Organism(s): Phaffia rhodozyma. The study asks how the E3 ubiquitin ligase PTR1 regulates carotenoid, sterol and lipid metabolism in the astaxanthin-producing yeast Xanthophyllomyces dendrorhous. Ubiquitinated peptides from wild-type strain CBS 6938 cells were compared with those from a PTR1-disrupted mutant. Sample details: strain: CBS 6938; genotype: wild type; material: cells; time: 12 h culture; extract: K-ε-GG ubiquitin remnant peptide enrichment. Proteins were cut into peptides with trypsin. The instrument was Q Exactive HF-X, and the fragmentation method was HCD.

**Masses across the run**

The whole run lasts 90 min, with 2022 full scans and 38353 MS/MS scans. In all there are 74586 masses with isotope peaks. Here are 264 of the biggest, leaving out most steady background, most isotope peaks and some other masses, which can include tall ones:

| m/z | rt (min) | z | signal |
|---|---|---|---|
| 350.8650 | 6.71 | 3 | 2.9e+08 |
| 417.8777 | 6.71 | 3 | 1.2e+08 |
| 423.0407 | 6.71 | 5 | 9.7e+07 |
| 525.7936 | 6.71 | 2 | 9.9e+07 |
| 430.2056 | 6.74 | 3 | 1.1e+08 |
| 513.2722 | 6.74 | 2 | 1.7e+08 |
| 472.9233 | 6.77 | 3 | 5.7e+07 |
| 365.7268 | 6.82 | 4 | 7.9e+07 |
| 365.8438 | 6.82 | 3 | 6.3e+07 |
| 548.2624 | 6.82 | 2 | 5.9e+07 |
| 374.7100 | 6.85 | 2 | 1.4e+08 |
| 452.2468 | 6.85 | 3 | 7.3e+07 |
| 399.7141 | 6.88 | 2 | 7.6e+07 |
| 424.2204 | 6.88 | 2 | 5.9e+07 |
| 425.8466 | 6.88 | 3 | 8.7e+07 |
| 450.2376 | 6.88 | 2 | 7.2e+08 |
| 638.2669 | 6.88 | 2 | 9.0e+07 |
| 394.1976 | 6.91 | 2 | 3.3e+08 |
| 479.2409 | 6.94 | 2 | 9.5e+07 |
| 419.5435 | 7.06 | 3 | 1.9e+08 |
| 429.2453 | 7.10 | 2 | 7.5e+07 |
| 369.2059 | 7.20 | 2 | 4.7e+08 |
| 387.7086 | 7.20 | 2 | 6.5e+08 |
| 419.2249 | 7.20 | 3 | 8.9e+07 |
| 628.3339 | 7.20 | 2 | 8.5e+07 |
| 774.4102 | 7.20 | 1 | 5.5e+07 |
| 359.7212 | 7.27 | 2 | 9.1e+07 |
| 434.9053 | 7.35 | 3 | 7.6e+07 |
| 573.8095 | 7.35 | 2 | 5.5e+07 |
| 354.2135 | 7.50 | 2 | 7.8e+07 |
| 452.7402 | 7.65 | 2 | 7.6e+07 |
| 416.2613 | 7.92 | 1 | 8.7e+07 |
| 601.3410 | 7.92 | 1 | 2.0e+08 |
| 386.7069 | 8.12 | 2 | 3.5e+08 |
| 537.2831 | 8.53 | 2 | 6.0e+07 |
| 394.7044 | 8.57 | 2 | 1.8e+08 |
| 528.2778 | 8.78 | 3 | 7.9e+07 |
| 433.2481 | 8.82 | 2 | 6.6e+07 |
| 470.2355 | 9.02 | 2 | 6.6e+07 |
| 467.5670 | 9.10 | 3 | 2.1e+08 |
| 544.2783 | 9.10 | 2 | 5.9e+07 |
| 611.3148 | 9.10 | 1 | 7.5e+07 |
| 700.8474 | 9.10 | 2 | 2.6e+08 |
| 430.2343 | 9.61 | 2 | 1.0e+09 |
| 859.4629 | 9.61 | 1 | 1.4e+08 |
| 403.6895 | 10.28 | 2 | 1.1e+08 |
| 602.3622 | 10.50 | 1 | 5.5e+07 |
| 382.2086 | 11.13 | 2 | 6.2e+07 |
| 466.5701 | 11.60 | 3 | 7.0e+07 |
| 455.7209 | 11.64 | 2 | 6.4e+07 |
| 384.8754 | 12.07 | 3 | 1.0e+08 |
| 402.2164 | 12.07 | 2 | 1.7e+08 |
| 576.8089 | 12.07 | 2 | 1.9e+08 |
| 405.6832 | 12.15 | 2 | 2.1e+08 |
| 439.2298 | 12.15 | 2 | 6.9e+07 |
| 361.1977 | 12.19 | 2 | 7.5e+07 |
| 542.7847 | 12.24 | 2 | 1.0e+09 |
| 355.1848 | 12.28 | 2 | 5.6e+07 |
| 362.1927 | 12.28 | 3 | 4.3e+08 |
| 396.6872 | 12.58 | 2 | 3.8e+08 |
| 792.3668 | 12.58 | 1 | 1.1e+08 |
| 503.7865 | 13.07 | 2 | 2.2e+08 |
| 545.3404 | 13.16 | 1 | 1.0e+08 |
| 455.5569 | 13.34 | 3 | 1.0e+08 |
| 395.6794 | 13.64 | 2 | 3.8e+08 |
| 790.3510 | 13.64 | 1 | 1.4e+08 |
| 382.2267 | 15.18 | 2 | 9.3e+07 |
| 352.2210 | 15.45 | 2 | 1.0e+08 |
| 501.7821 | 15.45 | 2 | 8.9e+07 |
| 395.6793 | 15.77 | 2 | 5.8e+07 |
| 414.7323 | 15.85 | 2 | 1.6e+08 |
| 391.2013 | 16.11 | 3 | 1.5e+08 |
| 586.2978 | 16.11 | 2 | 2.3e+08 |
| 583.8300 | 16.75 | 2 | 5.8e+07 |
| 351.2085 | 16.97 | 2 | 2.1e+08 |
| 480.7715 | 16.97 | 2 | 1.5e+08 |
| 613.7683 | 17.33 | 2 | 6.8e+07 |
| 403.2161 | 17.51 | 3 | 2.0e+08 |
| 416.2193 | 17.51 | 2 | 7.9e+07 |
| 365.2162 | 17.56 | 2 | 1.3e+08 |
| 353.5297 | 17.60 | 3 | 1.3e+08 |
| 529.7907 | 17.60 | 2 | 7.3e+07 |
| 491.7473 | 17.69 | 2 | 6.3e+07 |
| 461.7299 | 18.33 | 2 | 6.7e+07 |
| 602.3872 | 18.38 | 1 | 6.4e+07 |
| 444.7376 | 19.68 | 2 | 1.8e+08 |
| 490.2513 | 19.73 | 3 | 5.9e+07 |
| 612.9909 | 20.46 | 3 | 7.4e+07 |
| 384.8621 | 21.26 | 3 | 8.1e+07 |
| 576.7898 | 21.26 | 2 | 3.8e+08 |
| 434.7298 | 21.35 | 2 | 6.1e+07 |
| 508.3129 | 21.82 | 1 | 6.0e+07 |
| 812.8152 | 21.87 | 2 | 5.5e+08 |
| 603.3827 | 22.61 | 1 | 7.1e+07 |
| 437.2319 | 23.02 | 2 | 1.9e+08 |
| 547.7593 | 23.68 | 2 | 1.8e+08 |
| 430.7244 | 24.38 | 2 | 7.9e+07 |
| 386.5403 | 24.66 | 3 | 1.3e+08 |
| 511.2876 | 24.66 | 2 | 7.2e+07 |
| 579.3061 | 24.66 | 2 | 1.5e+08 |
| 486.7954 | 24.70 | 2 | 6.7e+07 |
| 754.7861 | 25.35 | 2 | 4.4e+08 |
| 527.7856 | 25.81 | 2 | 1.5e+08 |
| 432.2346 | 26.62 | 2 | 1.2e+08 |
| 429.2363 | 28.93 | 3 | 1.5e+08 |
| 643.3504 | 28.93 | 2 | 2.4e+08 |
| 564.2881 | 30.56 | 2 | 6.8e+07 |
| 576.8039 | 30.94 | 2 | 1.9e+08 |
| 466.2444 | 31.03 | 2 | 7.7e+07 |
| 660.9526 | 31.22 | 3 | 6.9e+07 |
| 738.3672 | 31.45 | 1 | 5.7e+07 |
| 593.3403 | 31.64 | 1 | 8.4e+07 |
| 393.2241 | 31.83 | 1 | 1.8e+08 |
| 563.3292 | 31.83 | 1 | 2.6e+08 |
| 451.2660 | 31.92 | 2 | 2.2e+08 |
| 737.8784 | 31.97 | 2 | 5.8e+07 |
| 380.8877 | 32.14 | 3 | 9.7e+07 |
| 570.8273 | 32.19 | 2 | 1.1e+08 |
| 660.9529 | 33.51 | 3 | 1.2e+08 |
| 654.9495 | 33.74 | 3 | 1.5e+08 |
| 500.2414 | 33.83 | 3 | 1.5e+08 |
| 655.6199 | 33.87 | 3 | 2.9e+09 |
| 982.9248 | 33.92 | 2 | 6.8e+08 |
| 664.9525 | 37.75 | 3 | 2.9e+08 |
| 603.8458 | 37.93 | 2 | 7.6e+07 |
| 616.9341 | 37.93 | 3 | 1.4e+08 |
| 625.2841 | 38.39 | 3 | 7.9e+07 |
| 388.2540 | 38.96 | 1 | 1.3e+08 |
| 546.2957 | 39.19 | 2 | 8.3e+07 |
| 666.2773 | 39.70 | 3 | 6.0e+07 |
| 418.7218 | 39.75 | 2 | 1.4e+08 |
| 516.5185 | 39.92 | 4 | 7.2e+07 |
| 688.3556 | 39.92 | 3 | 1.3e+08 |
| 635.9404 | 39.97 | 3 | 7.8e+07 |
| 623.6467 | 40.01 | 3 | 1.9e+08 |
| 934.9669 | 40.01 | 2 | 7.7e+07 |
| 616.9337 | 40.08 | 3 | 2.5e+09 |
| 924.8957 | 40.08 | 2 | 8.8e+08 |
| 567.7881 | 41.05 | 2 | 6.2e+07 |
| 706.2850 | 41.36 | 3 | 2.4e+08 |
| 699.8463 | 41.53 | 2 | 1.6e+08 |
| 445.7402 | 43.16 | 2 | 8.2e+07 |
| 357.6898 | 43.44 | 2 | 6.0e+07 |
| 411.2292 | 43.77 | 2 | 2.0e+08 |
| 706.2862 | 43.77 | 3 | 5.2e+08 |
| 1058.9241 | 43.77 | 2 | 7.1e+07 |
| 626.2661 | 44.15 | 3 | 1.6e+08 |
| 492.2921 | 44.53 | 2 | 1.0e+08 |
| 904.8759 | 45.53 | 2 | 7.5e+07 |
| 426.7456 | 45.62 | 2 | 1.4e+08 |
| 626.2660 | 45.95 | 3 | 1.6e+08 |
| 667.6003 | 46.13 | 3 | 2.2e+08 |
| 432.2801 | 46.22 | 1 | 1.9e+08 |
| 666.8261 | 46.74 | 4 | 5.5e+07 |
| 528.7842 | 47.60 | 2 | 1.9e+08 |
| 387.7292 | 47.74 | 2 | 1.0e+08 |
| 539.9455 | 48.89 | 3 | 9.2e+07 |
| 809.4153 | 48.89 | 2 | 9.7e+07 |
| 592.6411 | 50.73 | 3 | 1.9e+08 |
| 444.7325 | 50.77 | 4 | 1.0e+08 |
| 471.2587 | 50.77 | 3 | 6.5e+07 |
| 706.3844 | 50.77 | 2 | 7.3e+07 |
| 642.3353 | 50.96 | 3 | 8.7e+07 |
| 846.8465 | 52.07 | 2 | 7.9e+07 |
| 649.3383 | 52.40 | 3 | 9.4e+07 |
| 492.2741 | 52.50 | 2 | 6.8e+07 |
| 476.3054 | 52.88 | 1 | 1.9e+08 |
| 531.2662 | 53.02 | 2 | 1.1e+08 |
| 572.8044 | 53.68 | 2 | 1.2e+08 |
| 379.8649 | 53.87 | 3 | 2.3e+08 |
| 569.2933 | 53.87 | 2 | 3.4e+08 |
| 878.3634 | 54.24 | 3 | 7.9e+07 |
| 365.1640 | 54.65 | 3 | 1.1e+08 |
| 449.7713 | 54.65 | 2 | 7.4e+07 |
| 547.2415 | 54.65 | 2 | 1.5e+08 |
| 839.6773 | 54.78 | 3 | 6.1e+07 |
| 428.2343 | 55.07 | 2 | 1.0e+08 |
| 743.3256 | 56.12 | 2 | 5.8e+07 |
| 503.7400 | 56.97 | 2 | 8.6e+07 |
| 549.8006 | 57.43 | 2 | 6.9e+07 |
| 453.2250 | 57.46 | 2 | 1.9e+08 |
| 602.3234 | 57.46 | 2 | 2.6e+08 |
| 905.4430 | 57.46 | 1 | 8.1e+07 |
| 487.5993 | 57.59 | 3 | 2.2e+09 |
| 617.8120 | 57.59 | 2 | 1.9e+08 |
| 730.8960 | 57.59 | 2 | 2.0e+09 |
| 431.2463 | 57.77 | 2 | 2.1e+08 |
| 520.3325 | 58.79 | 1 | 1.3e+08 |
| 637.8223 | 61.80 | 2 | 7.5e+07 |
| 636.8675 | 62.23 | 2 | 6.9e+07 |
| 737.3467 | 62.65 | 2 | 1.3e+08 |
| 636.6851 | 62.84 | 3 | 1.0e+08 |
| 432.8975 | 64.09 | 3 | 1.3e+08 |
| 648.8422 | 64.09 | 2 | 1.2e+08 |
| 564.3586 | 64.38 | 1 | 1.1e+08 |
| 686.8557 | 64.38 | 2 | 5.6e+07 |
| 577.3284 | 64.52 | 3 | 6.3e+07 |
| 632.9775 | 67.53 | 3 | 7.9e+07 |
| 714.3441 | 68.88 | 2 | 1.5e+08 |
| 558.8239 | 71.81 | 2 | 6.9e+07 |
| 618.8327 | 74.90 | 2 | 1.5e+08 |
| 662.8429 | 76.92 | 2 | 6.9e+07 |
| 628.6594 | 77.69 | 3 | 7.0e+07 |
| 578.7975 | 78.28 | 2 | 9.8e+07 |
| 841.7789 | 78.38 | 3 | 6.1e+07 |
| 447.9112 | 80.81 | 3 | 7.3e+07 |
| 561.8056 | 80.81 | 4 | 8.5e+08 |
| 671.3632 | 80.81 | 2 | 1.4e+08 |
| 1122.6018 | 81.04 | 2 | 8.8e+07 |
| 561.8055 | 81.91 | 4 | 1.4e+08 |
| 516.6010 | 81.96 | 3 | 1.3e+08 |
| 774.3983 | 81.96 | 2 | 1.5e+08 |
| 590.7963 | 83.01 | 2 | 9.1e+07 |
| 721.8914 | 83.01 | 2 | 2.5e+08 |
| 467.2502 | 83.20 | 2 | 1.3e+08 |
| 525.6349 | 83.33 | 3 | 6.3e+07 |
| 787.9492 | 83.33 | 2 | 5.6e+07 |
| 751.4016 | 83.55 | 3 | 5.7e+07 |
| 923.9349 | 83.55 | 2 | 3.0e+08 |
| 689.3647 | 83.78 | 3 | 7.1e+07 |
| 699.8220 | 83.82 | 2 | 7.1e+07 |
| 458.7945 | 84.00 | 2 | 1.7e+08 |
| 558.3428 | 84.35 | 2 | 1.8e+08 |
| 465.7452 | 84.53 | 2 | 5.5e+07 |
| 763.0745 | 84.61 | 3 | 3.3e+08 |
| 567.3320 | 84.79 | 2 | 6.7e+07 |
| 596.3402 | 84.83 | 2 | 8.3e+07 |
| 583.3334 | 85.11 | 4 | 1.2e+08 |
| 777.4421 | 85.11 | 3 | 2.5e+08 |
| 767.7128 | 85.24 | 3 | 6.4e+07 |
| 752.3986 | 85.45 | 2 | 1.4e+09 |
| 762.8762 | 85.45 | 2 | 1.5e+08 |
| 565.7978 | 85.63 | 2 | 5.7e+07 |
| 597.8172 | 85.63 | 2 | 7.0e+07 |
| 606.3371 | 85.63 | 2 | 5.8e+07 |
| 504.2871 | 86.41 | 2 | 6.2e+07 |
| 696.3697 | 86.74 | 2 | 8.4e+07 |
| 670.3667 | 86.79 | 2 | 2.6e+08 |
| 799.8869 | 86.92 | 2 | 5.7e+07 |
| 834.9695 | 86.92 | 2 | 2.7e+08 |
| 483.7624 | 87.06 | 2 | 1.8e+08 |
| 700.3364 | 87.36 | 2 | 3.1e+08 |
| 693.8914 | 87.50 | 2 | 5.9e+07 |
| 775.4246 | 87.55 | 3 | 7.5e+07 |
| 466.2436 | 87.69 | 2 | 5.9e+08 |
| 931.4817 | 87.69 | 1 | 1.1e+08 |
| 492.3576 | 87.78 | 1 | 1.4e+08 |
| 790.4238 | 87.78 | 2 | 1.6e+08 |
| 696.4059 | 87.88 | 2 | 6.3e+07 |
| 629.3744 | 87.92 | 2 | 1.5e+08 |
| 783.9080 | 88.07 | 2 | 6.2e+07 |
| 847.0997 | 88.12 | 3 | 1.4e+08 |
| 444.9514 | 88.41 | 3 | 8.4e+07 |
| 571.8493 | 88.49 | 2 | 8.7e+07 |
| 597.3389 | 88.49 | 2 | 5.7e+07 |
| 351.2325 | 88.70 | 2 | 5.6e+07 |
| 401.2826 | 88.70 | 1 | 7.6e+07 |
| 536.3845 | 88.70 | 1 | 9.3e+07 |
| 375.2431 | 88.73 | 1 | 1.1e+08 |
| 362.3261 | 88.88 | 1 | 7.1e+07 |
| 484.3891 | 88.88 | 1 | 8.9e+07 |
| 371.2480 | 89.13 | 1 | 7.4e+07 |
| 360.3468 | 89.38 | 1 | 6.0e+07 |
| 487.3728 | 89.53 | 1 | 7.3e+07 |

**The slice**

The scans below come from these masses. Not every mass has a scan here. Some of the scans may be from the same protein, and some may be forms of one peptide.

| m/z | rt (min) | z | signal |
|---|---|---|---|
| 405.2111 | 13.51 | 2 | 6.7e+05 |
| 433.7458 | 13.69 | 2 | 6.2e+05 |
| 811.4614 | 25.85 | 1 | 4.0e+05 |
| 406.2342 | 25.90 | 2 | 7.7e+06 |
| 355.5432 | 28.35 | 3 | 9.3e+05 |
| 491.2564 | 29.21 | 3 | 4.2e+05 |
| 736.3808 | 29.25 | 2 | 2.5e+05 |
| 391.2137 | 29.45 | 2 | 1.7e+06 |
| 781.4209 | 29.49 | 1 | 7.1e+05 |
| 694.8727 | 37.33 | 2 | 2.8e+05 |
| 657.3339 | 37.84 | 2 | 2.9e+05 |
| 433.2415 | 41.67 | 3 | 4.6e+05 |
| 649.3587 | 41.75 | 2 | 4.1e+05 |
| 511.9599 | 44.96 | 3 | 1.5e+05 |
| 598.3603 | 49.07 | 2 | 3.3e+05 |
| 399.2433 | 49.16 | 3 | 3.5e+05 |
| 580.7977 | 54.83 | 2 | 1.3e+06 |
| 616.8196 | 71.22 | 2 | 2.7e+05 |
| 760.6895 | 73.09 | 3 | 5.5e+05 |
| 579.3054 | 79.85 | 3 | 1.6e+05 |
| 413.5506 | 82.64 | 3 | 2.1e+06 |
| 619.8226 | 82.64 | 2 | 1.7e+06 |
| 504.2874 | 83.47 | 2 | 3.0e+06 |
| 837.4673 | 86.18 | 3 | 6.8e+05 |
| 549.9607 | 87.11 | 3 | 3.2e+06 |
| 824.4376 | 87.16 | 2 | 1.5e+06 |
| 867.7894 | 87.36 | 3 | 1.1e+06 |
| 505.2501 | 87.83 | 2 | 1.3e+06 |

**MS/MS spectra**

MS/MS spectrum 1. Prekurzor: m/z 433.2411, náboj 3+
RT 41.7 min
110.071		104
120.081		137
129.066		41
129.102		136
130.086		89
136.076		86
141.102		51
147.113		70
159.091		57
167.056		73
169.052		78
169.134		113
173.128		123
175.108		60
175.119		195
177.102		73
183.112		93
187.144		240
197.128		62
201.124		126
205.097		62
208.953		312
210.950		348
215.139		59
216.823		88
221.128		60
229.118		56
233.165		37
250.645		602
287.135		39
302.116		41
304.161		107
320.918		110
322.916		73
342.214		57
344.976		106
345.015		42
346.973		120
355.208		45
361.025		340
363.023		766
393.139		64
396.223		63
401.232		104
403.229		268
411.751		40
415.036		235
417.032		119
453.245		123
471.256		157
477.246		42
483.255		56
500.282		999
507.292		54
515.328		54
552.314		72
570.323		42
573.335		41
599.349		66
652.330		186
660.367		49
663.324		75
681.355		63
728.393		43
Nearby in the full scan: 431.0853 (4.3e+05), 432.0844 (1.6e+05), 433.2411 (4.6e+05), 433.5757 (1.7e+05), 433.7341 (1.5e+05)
Best hit: EVK(+114.04)VEVPVER
Confidence: 0.99
Annotated peaks:
mz,ion
500.282,y4
250.645,y4(2+)
403.229,y3
175.119,y1
471.256,b3
201.124,a2
453.245,b3-H2O
304.161,y2
552.314,b4-H2O
599.349,y5
681.355,b5-H2O
229.118,b2
483.255,y4-NH3
728.393,y6
570.323,b4
287.135,y2-NH3

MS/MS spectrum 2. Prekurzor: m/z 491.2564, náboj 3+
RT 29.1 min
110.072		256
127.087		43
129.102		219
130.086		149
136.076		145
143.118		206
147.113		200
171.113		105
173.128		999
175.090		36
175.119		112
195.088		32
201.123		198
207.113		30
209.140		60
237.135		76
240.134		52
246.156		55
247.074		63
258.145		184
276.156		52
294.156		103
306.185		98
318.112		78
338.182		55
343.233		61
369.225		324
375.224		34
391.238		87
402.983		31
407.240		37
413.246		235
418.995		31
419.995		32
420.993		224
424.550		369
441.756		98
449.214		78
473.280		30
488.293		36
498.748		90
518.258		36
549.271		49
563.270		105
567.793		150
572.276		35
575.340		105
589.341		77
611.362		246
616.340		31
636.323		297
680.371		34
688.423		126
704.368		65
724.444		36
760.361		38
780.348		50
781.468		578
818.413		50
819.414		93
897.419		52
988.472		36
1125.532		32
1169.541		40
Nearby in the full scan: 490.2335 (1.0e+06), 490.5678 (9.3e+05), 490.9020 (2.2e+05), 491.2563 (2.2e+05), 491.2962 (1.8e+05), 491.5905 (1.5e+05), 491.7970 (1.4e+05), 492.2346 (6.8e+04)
Best hit: TVHVDRPYEVEK
Confidence: 0.99
Annotated peaks:
mz,ion
173.128,a2
424.550,y10(3+)
636.323,y10(2+)
110.072,H immonium
129.102,y1-H2O
147.113,y1
201.123,b2
258.145,y2-H2O
567.793,y9(2+)
130.086,y1-NH3
136.076,Y immonium
338.182,b3
276.156,y2
549.271,b9(2+)
518.258,y8(2+)
375.224,y3

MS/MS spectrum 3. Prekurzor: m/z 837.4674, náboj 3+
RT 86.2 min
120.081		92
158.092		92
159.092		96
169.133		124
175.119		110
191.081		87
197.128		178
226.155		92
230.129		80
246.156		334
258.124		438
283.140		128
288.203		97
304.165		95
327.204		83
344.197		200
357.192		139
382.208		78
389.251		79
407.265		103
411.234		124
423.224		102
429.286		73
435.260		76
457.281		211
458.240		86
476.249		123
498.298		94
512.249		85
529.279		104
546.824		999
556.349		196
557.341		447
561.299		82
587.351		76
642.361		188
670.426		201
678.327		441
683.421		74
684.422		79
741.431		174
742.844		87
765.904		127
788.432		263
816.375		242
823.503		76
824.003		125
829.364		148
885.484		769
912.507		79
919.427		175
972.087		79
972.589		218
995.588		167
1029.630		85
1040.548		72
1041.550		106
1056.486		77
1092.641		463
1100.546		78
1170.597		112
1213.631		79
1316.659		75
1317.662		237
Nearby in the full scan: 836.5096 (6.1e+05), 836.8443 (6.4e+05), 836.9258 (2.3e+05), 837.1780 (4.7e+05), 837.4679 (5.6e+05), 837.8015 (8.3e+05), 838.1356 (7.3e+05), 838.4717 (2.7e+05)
Best hit: NAPVFIVPPPPSMAPPLDIPAK(+114.04)K
Confidence: 0.65
Competing matches: NAPVFIVPPPPSMAPPLDIPAKK(+114.04) (prob. 0.30)
The fragments leave the site open.
Annotated peaks, assuming the first:
mz,ion
546.824,y9(2+)
885.484,y16(2+)
1092.641,y9
557.341,y4
788.432,y14(2+)
457.281,int PVFI
670.426,y5
344.197,int PVF
556.349,int PVFIV
642.361,b6
197.128,int PV
741.431,b7
995.588,y8
283.140,b3
169.133,int PV-CO
411.234,int PAK(+114.04)
476.249,int PPPPS
529.279,b5
407.265,int IVPP
423.224,int PPLD
498.298,y8(2+)
120.081,F immonium
158.092,a2
512.249,b5-NH3
327.204,y5-NH3(2+)
389.251,y2
382.208,b4
Apparently also in the isolation window: AWVFEENNGPLQLR (2+), giving y1 175.119, b2 258.124, y2 288.203, b3 357.192, y6 683.421, y9 1040.548, y11 1316.659

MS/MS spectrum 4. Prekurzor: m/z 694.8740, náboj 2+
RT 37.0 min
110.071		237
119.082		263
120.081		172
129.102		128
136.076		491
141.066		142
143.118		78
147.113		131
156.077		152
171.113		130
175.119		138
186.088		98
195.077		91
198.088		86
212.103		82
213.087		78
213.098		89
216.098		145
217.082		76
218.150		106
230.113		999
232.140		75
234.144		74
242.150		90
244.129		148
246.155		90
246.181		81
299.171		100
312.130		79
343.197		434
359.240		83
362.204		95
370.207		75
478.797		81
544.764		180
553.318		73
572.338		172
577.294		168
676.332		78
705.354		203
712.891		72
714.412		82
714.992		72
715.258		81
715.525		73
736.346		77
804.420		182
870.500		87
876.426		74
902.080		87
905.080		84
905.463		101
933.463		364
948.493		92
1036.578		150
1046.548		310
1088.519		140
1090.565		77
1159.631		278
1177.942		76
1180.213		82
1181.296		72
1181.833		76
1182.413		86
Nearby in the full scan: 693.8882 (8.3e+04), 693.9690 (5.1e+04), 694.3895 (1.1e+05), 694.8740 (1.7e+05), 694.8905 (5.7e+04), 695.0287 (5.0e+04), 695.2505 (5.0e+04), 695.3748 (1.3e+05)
Best hit: TQLIEVQSQSQK
Confidence: 0.99
Annotated peaks:
mz,ion
230.113,b2
343.197,b3
933.463,y8
1046.548,y9
1159.631,y10
705.354,y6
804.420,y7
577.294,y5
147.113,y1
129.102,y1-H2O
362.204,y3
212.103,b2-H2O
213.087,b2-NH3

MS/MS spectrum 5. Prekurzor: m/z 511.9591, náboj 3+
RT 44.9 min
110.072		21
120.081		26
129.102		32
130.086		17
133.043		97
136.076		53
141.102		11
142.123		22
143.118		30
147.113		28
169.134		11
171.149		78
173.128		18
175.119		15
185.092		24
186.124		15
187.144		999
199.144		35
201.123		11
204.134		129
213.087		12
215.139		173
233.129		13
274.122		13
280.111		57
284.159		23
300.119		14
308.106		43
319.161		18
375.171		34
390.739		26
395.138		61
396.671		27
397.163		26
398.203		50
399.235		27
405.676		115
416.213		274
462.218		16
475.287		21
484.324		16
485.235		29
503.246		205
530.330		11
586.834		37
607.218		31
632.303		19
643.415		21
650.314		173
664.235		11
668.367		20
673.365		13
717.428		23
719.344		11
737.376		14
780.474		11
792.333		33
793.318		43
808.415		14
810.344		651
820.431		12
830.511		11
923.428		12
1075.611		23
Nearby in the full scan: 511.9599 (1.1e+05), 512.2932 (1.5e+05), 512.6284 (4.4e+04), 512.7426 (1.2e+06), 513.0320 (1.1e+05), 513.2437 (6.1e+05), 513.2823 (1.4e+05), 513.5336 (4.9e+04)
Best hit: VVYPSSAIK(+114.04)TGAVK
Confidence: 0.90
Annotated peaks:
mz,ion
171.149,a2
136.076,Y immonium
586.834,y11(2+)
199.144,b2
129.102,y1-H2O
147.113,y1
1075.611,y10
717.428,y6
475.287,y5
668.367,y12(2+)
130.086,y1-NH3
830.511,y7
Apparently also in the isolation window: TIC(+57.02)FSPDGK (2+), giving y2 204.134, b2 215.139, y3 319.161, b3 375.171, y4 416.213, y5 503.246, y6 650.314, y7 810.344, y8 923.428

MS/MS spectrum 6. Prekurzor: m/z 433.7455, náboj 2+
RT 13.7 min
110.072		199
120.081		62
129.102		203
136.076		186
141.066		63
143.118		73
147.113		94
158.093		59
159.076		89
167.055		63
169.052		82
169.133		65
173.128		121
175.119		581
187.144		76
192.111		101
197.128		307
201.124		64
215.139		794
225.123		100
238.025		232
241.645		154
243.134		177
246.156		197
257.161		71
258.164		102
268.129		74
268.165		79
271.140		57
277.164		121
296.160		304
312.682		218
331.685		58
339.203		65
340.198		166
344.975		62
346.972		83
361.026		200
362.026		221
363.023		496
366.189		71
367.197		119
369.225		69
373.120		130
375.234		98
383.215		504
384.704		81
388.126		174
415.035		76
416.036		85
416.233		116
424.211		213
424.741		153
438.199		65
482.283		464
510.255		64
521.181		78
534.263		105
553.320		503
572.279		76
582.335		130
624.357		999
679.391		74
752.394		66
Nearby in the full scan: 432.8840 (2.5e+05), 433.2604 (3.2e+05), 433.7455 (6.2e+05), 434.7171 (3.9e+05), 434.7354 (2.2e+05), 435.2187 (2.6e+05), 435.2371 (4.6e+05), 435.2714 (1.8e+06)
Best hit: ELAAVHAR
Confidence: 0.99
Annotated peaks:
mz,ion
624.357,y6
215.139,a2
175.119,y1
383.215,y3
553.320,y5
482.283,y4
296.160,b3-H2O
312.682,y6(2+)
110.072,H immonium
246.156,y2
243.134,b2
241.645,y4(2+)
424.741,prec-H2O(2+)
277.164,y5(2+)
367.197,b4-H2O
225.123,b2-H2O
366.189,y3-NH3
369.225,y7(2+)
158.093,y1-NH3

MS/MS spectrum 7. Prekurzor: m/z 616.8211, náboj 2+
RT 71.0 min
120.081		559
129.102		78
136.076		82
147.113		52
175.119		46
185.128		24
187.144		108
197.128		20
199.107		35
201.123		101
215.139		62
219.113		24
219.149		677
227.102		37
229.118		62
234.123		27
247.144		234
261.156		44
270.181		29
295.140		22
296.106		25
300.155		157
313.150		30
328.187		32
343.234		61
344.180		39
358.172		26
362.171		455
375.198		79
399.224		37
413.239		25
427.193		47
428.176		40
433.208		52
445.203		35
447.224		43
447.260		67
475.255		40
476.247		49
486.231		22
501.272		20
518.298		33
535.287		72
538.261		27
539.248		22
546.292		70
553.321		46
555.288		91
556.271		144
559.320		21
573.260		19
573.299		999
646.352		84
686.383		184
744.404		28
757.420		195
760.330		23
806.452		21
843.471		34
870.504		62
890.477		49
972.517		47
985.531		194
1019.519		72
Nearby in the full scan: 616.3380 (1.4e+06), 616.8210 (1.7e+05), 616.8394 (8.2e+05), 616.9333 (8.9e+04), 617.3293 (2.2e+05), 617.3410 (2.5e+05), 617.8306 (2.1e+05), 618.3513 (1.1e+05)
Best hit: YPEVNTWPVK
Confidence: 0.90
Annotated peaks:
mz,ion
362.171,a3
136.076,Y immonium
129.102,y1-H2O
535.287,y9(2+)
343.234,y3
147.113,y1
972.517,y8
843.471,y7
744.404,y6
413.239,y7-H2O(2+)
Apparently also in the isolation window: FVDIAIPTNNK (2+), giving b2 247.144, y2 261.156, y3 375.198, b4 475.255, y4 476.247, b5 546.292, y5 573.299, y6 686.383, y7 757.420, y8 870.504, y9 985.531

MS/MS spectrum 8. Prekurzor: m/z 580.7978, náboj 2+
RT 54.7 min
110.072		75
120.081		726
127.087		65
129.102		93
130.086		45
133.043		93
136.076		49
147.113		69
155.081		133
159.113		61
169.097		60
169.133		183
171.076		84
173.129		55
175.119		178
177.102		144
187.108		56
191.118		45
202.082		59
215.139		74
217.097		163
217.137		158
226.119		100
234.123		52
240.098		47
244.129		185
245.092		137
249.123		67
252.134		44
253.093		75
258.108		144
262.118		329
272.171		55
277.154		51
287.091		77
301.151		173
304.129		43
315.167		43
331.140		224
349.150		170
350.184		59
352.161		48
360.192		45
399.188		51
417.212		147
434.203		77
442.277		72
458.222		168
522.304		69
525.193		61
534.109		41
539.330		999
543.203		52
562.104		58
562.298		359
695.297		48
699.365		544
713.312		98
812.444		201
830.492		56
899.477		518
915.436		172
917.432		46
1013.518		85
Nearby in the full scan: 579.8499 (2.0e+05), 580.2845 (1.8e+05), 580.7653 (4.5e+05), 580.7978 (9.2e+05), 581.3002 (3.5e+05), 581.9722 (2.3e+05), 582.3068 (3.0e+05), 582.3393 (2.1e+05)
Best hit: FNSLC(+57.02)PGPIR
Confidence: 0.99
Annotated peaks:
mz,ion
539.330,y5
120.081,F immonium
699.365,y6
899.477,y8
262.118,b2
331.140,b3-H2O
812.444,y7
175.119,y1
349.150,b3
245.092,b2-NH3
155.081,int PG
133.043,C(cam) immonium
1013.518,y9
442.277,y4
522.304,y5-NH3
127.087,int PG-CO
350.184,y6(2+)
202.082,int NS
234.123,a2
252.134,int PGP
315.167,int NSL

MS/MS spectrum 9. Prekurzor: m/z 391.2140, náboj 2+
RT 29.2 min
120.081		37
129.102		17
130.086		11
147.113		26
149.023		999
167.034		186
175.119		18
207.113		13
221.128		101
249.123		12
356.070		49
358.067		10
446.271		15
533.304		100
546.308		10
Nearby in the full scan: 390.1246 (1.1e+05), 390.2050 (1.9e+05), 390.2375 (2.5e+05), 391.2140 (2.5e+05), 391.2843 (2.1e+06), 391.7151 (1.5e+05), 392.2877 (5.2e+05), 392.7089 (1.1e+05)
Best hit: TFSTIGR
Confidence: 0.98
Annotated peaks:
mz,ion
221.128,a2
533.304,y5
120.081,F immonium
175.119,y1
446.271,y4
249.123,b2

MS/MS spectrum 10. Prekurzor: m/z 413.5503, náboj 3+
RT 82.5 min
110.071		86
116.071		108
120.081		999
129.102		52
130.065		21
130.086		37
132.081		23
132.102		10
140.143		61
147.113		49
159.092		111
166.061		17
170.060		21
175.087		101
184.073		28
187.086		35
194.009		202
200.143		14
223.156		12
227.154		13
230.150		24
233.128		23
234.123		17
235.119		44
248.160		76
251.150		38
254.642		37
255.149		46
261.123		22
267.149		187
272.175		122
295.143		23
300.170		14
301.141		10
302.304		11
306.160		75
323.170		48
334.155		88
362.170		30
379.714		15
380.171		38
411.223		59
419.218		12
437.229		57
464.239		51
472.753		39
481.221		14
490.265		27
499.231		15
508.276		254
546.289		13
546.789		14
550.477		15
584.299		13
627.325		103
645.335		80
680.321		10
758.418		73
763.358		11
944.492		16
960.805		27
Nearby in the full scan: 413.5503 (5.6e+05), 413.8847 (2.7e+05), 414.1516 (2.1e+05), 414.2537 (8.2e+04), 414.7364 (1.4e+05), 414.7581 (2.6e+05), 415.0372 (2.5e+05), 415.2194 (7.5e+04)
Best hit: FFWIHPYTK
Confidence: 0.99
Annotated peaks:
mz,ion
120.081,F immonium
508.276,y4
267.149,a2
272.175,int WI-CO
159.092,W immonium
116.071,y2-NH3(2+)
627.325,y5-H2O
334.155,int FW
110.071,H immonium
645.335,y5
248.160,y2
306.160,int FW-CO
758.418,y6
411.223,y3
437.229,int WIH
129.102,y1-H2O
464.239,y7-NH3(2+)
147.113,y1
323.170,y5(2+)
235.119,int HP
472.753,y7(2+)
251.150,int IH
130.086,y1-NH3
254.642,y4(2+)
362.170,int PYT
490.265,y4-H2O
230.150,y2-H2O
233.128,int PY-CO
295.143,b2
261.123,int PY
944.492,y7
499.231,int HPYT
379.714,y6(2+)
481.221,b3
546.789,y8(2+) isotope
300.170,int WI
546.289,y8(2+)
584.299,int FWIH
223.156,int IH-CO

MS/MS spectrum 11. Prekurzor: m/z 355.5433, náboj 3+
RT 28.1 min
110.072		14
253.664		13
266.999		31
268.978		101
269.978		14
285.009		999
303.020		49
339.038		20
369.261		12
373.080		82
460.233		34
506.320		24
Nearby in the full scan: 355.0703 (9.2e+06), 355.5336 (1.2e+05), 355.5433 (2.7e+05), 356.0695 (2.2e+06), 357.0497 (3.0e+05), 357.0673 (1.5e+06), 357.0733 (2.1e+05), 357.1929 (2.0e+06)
Best hit: RLVHVPMGR
Confidence: 0.90
Annotated peaks:
mz,ion
460.233,y4
506.320,b4
110.072,H immonium
253.664,b4(2+)
369.261,b3

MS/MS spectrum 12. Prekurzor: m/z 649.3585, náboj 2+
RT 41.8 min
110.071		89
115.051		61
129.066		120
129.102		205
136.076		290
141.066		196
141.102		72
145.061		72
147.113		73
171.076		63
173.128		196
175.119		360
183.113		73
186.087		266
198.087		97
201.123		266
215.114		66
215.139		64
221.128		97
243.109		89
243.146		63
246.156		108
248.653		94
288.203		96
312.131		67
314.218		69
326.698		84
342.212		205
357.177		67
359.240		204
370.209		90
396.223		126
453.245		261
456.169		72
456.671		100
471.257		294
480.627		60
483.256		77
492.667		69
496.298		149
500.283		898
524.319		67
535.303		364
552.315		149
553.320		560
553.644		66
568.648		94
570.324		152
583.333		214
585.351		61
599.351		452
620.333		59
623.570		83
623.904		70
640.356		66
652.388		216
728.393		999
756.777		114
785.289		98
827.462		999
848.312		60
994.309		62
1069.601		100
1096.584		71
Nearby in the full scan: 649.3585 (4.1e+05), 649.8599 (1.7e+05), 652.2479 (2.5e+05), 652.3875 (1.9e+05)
Same neutral mass as scan 1, at another charge and at about the same time. The peaks in common include that scan's b3, b4, y1, y4, y5 and y6.
Best hit: EVK(+114.04)VEVPVER
Confidence: 0.99
Annotated peaks:
mz,ion
728.393,y6
827.462,y7
500.283,y4
599.351,y5
535.303,y8(2+)
175.119,y1
471.257,b3
201.123,a2
453.245,b3-H2O
342.212,int VK(+114.04)
570.324,b4
552.315,b4-H2O
1069.601,y8
483.256,y4-NH3
314.218,int VK(+114.04)-CO
640.356,prec-H2O(2+)

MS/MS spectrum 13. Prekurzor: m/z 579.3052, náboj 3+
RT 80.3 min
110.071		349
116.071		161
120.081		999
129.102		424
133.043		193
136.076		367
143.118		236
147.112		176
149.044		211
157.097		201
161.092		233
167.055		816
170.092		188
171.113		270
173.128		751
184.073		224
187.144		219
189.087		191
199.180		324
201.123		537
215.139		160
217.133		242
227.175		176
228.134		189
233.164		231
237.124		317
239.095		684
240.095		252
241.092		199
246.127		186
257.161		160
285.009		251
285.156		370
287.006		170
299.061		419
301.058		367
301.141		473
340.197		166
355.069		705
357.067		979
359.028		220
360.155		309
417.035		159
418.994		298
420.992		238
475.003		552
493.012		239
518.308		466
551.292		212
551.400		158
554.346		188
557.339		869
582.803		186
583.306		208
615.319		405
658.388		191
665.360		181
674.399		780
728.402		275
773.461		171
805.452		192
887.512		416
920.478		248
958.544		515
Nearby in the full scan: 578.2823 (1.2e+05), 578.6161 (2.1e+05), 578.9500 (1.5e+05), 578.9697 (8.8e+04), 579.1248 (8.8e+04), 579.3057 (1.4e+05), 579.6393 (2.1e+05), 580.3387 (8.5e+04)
Best hit: STNLGVPFDFTPK(+114.04)AK
Confidence: 0.98
Annotated peaks:
mz,ion
120.081,F immonium
557.339,y4
201.123,y2-NH3
129.102,y1-H2O
920.478,y7
161.092,a2
583.306,y9(2+) isotope
805.452,y6
658.388,y5
189.087,b2
582.803,y9(2+)
147.112,y1

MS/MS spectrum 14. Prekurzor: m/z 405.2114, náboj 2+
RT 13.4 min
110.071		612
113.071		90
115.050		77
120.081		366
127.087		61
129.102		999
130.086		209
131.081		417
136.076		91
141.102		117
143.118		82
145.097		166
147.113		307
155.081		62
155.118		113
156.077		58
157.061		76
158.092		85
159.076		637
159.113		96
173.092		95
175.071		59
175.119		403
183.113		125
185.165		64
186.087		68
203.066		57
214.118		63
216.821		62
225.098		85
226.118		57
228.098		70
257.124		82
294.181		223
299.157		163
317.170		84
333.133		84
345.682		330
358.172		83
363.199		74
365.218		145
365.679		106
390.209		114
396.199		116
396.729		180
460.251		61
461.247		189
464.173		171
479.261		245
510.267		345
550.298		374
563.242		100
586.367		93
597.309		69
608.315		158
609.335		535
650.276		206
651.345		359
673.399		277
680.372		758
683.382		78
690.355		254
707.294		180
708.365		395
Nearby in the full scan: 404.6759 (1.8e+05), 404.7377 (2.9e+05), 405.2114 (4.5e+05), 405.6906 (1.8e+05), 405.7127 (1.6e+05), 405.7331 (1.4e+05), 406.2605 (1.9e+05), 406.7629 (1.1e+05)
Best hit: TGTANAFK
Confidence: 0.99
Annotated peaks:
mz,ion
129.102,y1-H2O
159.076,b2
131.081,a2
708.365,y7
550.298,y5
120.081,F immonium
651.345,y6
345.682,y7-H2O(2+)
147.113,y1
690.355,y7-H2O
479.261,y4
294.181,y2
130.086,y1-NH3
461.247,y4-H2O
365.218,y3
317.170,y6-H2O(2+)
358.172,int TANA
257.124,int ANA
Apparently also in the isolation window: KAVFSTR (2+), giving y1 175.119, y3 363.199, y4 510.267, y5 609.335, y6 680.372

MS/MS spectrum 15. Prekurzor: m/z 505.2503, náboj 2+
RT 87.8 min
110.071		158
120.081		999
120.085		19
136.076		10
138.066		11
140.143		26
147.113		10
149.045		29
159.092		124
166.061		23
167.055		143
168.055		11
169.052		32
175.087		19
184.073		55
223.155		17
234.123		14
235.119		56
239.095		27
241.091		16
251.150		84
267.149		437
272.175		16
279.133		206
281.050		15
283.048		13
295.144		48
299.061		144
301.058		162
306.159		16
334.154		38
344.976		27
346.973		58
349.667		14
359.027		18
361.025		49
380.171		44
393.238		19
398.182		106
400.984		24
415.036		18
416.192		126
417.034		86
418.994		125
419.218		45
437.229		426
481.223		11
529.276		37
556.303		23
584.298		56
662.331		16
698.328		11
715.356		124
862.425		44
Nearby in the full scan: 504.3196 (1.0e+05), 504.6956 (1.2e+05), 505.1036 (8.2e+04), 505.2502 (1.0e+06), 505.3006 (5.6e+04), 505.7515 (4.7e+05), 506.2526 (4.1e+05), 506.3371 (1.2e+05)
Compared with scan 10, this peptide measures about 229.14 Da lighter. Shared peaks include scan 10's b2 and b3. Moved by the same mass: that scan's y4 to 279.133 (y2 here), y5 to 416.192 (y3 here), y6 to 529.276 (y4 here), y7 to 715.356 (y5 here).
Best hit: FFWIHPY
Confidence: 0.98
Annotated peaks:
mz,ion
120.081,F immonium
267.149,a2
437.229,int WIH
279.133,y2
110.071,H immonium
416.192,y3
159.092,W immonium
715.356,y5
398.182,y3-H2O
251.150,int IH
235.119,int HP
584.298,int FWIH
295.144,b2
862.425,y6
334.154,int FW
529.276,y4
223.155,int IH-CO
306.159,int FW-CO
481.223,b3
136.076,Y immonium

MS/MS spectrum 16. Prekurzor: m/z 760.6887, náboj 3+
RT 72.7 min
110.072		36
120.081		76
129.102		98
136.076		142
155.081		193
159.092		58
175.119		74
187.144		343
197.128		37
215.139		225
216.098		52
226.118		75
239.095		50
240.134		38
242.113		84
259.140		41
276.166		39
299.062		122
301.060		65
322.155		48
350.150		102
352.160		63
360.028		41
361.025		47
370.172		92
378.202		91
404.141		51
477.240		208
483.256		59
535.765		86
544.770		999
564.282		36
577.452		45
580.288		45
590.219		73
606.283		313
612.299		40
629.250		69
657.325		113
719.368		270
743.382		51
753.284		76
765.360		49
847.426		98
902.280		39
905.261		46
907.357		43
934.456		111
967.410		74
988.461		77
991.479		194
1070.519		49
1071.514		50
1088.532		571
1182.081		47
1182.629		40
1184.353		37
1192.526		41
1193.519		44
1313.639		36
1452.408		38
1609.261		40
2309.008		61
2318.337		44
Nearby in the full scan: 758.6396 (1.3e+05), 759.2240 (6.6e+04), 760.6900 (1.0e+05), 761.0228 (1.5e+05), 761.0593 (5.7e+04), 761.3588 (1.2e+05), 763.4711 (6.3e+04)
Best hit: TIYWSSNDPGAPGSQLESNTR
Confidence: 0.99
Annotated peaks:
mz,ion
544.770,y10(2+)
1088.532,y10
187.144,a2
606.283,y5
719.368,y6
215.139,b2
477.240,y4
991.479,y9
155.081,int PG
136.076,Y immonium
657.325,y13(2+)
934.456,y8
350.150,int YW
847.426,y7
370.172,int PGSQ
378.202,b3
535.765,y10-H2O(2+)
242.113,int PGS
226.118,int PGA
175.119,y1
967.410,b8
483.256,int PGSQL
159.092,W immonium
216.098,int SQ
404.141,int SSND
1071.514,y10-NH3
1070.519,y10-H2O
322.155,int YW-CO
580.288,y11(2+)
259.140,y2-NH3
1192.526,b11
612.299,int PGSQLE
276.166,y2
197.128,b2-H2O
1313.639,y13
564.282,b4

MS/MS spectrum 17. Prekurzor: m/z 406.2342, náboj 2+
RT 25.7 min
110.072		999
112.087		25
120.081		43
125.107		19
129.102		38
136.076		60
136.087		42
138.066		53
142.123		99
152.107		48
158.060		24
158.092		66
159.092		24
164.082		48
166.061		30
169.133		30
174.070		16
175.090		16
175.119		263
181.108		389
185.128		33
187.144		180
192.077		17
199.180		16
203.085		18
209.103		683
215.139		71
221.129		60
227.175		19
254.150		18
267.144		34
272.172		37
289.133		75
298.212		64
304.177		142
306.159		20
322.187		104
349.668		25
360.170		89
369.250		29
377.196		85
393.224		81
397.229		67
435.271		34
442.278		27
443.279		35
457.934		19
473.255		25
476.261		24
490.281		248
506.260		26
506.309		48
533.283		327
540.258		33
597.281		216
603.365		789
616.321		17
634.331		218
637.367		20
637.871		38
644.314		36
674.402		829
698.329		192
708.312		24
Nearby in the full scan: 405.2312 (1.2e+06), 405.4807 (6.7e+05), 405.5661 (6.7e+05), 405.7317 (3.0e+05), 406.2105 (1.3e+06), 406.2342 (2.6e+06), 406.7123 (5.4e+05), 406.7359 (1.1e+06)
Best hit: HAIIAMR
Confidence: 0.99
Annotated peaks:
mz,ion
110.072,H immonium
674.402,y6
603.365,y5
209.103,b2
181.108,a2
175.119,y1
490.281,y4
304.177,b3-H2O
322.187,b3
360.170,y3-NH3
377.196,y3
289.133,y2-NH3
397.229,prec-H2O(2+)
158.092,y1-NH3
298.212,int AII
506.309,b5
435.271,b4
185.128,int AI
369.250,int AIIA
473.255,y4-NH3
112.087,R-NH3 immonium
306.159,y2
227.175,int II
203.085,int AM
199.180,int II-CO
175.090,int AM-CO

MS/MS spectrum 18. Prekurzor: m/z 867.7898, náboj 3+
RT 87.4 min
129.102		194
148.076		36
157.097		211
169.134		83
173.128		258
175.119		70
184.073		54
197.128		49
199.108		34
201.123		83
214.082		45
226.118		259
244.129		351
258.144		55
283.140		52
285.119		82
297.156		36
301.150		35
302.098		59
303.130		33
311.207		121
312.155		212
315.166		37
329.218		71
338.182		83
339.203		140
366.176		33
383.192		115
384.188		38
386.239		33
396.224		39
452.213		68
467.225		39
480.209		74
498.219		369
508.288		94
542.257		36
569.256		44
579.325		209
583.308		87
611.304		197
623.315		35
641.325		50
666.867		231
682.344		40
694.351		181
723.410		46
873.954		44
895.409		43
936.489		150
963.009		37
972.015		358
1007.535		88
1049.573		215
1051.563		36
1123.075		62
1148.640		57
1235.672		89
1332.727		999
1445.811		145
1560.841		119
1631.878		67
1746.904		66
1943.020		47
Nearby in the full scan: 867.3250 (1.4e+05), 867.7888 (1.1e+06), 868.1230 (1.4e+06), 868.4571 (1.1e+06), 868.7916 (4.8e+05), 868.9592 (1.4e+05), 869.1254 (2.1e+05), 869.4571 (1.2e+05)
Best hit: GVSIGSSAPVDADLPSVLK(+114.04)DAGLYR
Confidence: 0.99
Annotated peaks:
mz,ion
1332.727,y11
498.219,int PVDAD
972.015,y17(2+)
244.129,b3
226.118,b3-H2O
173.128,int SI-CO
666.867,y11(2+)
1049.573,y8
312.155,int PVD
157.097,b2
579.325,y5
611.304,int PVDADL
129.102,a2
694.351,y6
936.489,y7
1445.811,y12
339.203,b4-H2O
1560.841,y13
383.192,int APVD
508.288,y4
1235.672,y10
1007.535,y18(2+)
201.123,int SI
338.182,y2
169.134,int PV-CO
175.119,y1
1631.878,y14
1746.904,y15
1123.075,y21(2+)
302.098,int DAD
1148.640,y9
258.144,int SIG
641.325,b8-H2O
197.128,int PV
1943.020,y17
723.410,y12(2+)
873.954,y15(2+)
396.224,b5-H2O
963.009,y17-H2O(2+)
303.130,int GSSA

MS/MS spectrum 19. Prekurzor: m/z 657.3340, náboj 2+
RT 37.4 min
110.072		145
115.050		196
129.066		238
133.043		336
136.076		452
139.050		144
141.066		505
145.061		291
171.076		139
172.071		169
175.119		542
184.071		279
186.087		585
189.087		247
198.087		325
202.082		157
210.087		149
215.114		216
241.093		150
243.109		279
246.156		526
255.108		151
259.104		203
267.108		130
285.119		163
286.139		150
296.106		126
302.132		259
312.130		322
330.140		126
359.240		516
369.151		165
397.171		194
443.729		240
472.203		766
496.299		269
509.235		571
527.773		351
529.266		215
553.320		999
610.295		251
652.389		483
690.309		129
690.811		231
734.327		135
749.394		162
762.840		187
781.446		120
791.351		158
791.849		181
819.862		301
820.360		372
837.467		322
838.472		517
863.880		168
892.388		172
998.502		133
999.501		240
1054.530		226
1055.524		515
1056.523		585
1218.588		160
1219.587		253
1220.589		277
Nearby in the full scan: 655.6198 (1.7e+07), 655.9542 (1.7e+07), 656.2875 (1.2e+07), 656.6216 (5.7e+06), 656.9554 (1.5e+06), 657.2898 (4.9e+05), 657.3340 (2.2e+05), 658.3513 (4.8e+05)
Best hit: TGTPAHEFLANR
Confidence: 0.90
Annotated peaks:
mz,ion
175.119,y1
141.066,b2-H2O
527.773,y9(2+)
443.729,y7(2+)
1054.530,y9
749.394,y6
110.072,H immonium

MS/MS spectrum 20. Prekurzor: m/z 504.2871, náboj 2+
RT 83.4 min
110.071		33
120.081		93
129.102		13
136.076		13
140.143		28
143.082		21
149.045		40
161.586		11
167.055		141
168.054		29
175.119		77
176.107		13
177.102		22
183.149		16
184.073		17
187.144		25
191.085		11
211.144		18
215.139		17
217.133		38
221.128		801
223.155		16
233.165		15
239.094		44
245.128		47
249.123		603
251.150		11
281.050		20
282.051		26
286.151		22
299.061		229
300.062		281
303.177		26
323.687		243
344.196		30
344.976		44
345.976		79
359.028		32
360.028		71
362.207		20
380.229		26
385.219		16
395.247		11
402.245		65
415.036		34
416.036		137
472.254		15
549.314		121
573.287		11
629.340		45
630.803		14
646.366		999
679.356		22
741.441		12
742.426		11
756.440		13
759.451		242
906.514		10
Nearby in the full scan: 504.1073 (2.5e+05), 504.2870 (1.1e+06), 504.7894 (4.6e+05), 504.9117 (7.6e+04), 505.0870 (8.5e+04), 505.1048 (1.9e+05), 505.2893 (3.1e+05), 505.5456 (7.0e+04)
Best hit: TFLPFVQR
Confidence: 0.99
Annotated peaks:
mz,ion
646.366,y5
221.128,a2
249.123,b2
323.687,y5(2+)
759.451,y6
549.314,y4
120.081,F immonium
175.119,y1
402.245,y3
245.128,int PF
629.340,y5-NH3
217.133,int PF-CO
344.196,b3-H2O
380.229,y6(2+)
303.177,y2
286.151,y2-NH3
362.207,b3
211.144,int LP
183.149,int LP-CO
385.219,y3-NH3
472.254,int PFVQ
742.426,y6-NH3
906.514,y7

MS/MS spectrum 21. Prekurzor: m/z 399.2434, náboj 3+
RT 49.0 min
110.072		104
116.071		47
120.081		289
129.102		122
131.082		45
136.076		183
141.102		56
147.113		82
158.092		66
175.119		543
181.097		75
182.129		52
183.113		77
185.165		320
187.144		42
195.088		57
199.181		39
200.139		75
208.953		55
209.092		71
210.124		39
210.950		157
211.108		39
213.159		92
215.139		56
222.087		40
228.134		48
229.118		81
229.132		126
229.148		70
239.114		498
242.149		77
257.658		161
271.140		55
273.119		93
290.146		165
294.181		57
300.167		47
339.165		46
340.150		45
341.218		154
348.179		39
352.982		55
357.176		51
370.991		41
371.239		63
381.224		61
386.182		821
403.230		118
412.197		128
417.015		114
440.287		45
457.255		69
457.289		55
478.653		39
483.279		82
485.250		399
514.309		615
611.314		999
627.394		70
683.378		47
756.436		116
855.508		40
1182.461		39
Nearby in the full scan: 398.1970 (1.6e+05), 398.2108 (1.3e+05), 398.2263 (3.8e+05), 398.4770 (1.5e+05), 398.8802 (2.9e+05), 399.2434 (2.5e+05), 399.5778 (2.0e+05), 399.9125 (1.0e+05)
Best hit: VIQVEIPK(+114.04)R
Confidence: 0.99
Annotated peaks:
mz,ion
514.309,y3
175.119,y1
185.165,a2
257.658,y3(2+)
341.218,b3
756.436,y5
213.159,b2
483.279,y7-H2O(2+)
627.394,y4
158.092,y1-NH3
357.176,int QVE
339.165,int QVE-H2O
440.287,b4
855.508,y6

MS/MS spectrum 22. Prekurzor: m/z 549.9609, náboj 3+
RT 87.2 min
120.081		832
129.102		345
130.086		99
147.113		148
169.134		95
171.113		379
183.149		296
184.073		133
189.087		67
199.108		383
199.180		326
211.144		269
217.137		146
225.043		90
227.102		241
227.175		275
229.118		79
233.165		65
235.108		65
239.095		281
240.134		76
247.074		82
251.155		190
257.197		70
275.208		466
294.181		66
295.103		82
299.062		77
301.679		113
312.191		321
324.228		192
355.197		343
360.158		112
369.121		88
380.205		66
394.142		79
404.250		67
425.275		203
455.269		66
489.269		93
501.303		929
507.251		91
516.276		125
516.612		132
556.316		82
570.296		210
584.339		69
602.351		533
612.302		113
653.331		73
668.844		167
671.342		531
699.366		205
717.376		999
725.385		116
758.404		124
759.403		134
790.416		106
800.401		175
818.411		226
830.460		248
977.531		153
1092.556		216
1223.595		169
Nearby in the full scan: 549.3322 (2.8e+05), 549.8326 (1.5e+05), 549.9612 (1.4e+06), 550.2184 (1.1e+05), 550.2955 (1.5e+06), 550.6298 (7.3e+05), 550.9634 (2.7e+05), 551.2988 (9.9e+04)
Best hit: TPLLMDFLDTPEKK
Confidence: 0.98
Annotated peaks:
mz,ion
717.376,y6
501.303,y4
120.081,F immonium
602.351,y5
671.342,b6
275.208,y2
199.108,b2
171.113,a2
129.102,y1-H2O
355.197,int PEK
199.180,int LL-CO
312.191,b3
183.149,int PL-CO
227.175,int LL
211.144,int PL
830.460,y7
227.102,int PE
818.411,b7
1092.556,y9
570.296,int PLLMD
699.366,y6-H2O
425.275,b4
324.228,int PLL
251.155,y4(2+)
800.401,b7-H2O
1223.595,y10
668.844,y11(2+)
977.531,y8
147.113,y1
516.612,y13(3+) isotope
516.276,y13(3+)
725.385,y12(2+)
301.679,y5(2+)
612.302,y10(2+)
360.158,int LMD
790.416,a7
130.086,y1-NH3
489.269,y8(2+)
556.316,b5
247.074,int MD
394.142,int MDF
229.118,int LD
653.331,b6-H2O
257.197,y2-H2O
584.339,y5-H2O
404.250,y3
294.181,b3-H2O
455.269,int PLLM

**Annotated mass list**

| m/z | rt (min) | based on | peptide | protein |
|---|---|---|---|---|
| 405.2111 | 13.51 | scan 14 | TGTANAFK | Pleckstrin homology-like domain (A0A0F7SMT2) |
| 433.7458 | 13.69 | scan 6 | ELAAVHAR | Short-chain dehydrogenase (A0A0F7SJ65) |
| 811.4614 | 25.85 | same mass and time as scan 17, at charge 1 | HAIIAMR | Short-chain dehydrogenase (A0A0F7SJ65) |
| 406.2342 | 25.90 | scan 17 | HAIIAMR | Short-chain dehydrogenase (A0A0F7SJ65) |
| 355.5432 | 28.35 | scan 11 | RLVHVPMGR | Short-chain dehydrogenase (A0A0F7SJ65) |
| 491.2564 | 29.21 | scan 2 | TVHVDRPYEVEK | Pleckstrin homology-like domain (A0A0F7SMT2) |
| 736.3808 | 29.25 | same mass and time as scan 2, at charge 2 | TVHVDRPYEVEK | Pleckstrin homology-like domain (A0A0F7SMT2) |
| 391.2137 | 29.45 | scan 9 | TFSTIGR | Pleckstrin homology-like domain (A0A0F7SMT2) |
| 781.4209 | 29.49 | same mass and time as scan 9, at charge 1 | TFSTIGR | Pleckstrin homology-like domain (A0A0F7SMT2) |
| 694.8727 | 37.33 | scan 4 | TQLIEVQSQSQK | Pleckstrin homology-like domain (A0A0F7SMT2) |
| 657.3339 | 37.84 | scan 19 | TGTPAHEFLANR | Pleckstrin homology-like domain (A0A0F7SMT2) |
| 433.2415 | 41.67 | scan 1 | EVK(+114.04)VEVPVER | Pleckstrin homology-like domain (A0A0F7SMT2) |
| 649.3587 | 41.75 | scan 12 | EVK(+114.04)VEVPVER | Pleckstrin homology-like domain (A0A0F7SMT2) |
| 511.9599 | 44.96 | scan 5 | VVYPSSAIK(+114.04)TGAVK | Putative growth response protein (A0A0F7SND1) |
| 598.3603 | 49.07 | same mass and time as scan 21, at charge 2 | VIQVEIPK(+114.04)R | Pleckstrin homology-like domain (A0A0F7SMT2) |
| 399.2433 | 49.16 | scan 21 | VIQVEIPK(+114.04)R | Pleckstrin homology-like domain (A0A0F7SMT2) |
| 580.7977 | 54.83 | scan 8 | FNSLC(+57.02)PGPIR | Short-chain dehydrogenase (A0A0F7SJ65) |
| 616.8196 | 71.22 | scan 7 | YPEVNTWPVK | Short-chain dehydrogenase (A0A0F7SJ65) |
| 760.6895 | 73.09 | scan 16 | TIYWSSNDPGAPGSQLESNTR | Pleckstrin homology-like domain (A0A0F7SMT2) |
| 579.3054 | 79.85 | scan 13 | STNLGVPFDFTPK(+114.04)AK | Pleckstrin homology-like domain (A0A0F7SMT2) |
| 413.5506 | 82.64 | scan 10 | FFWIHPYTK | Pleckstrin homology-like domain (A0A0F7SMT2) |
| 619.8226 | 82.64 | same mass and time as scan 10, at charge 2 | FFWIHPYTK | Pleckstrin homology-like domain (A0A0F7SMT2) |
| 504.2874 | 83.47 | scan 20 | TFLPFVQR | Putative growth response protein (A0A0F7SND1) |
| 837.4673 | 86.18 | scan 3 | NAPVFIVPPPPSMAPPLDIPAK(+114.04)K (site uncertain) | Pleckstrin homology-like domain (A0A0F7SMT2) |
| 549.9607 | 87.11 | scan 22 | TPLLMDFLDTPEKK | Short-chain dehydrogenase (A0A0F7SJ65) |
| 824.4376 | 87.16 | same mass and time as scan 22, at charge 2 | TPLLMDFLDTPEKK | Short-chain dehydrogenase (A0A0F7SJ65) |
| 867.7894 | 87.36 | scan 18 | GVSIGSSAPVDADLPSVLK(+114.04)DAGLYR | Pleckstrin homology-like domain (A0A0F7SMT2) |
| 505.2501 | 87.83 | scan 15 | FFWIHPY | Pleckstrin homology-like domain (A0A0F7SMT2) |

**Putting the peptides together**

- Scans 1, 2, 3, 4, 9, 10, 12, 13, 14, 15, 16, 18, 19 and 21: 13 peptides of Pleckstrin homology-like domain (A0A0F7SMT2, Phaffia rhodozyma). These scans cover residues 15-21, 329-340, 1120-1129, 1150-1161, 1210-1218, 1234-1258, 1292-1314, 1494-1523, 1629-1643, 1661-1672 and 1749-1756 of its 1811 residues.
- Scans 5 and 20: 2 peptides of Putative growth response protein (A0A0F7SND1, Phaffia rhodozyma). These scans cover residues 369-376 and 434-447 of its 850 residues.
- Scans 6, 7, 8, 11, 17 and 22: 6 peptides of Short-chain dehydrogenase (A0A0F7SJ65, Phaffia rhodozyma). These scans cover residues 54-63, 128-134, 182-189, 194-217 and 220-228 of its 283 residues.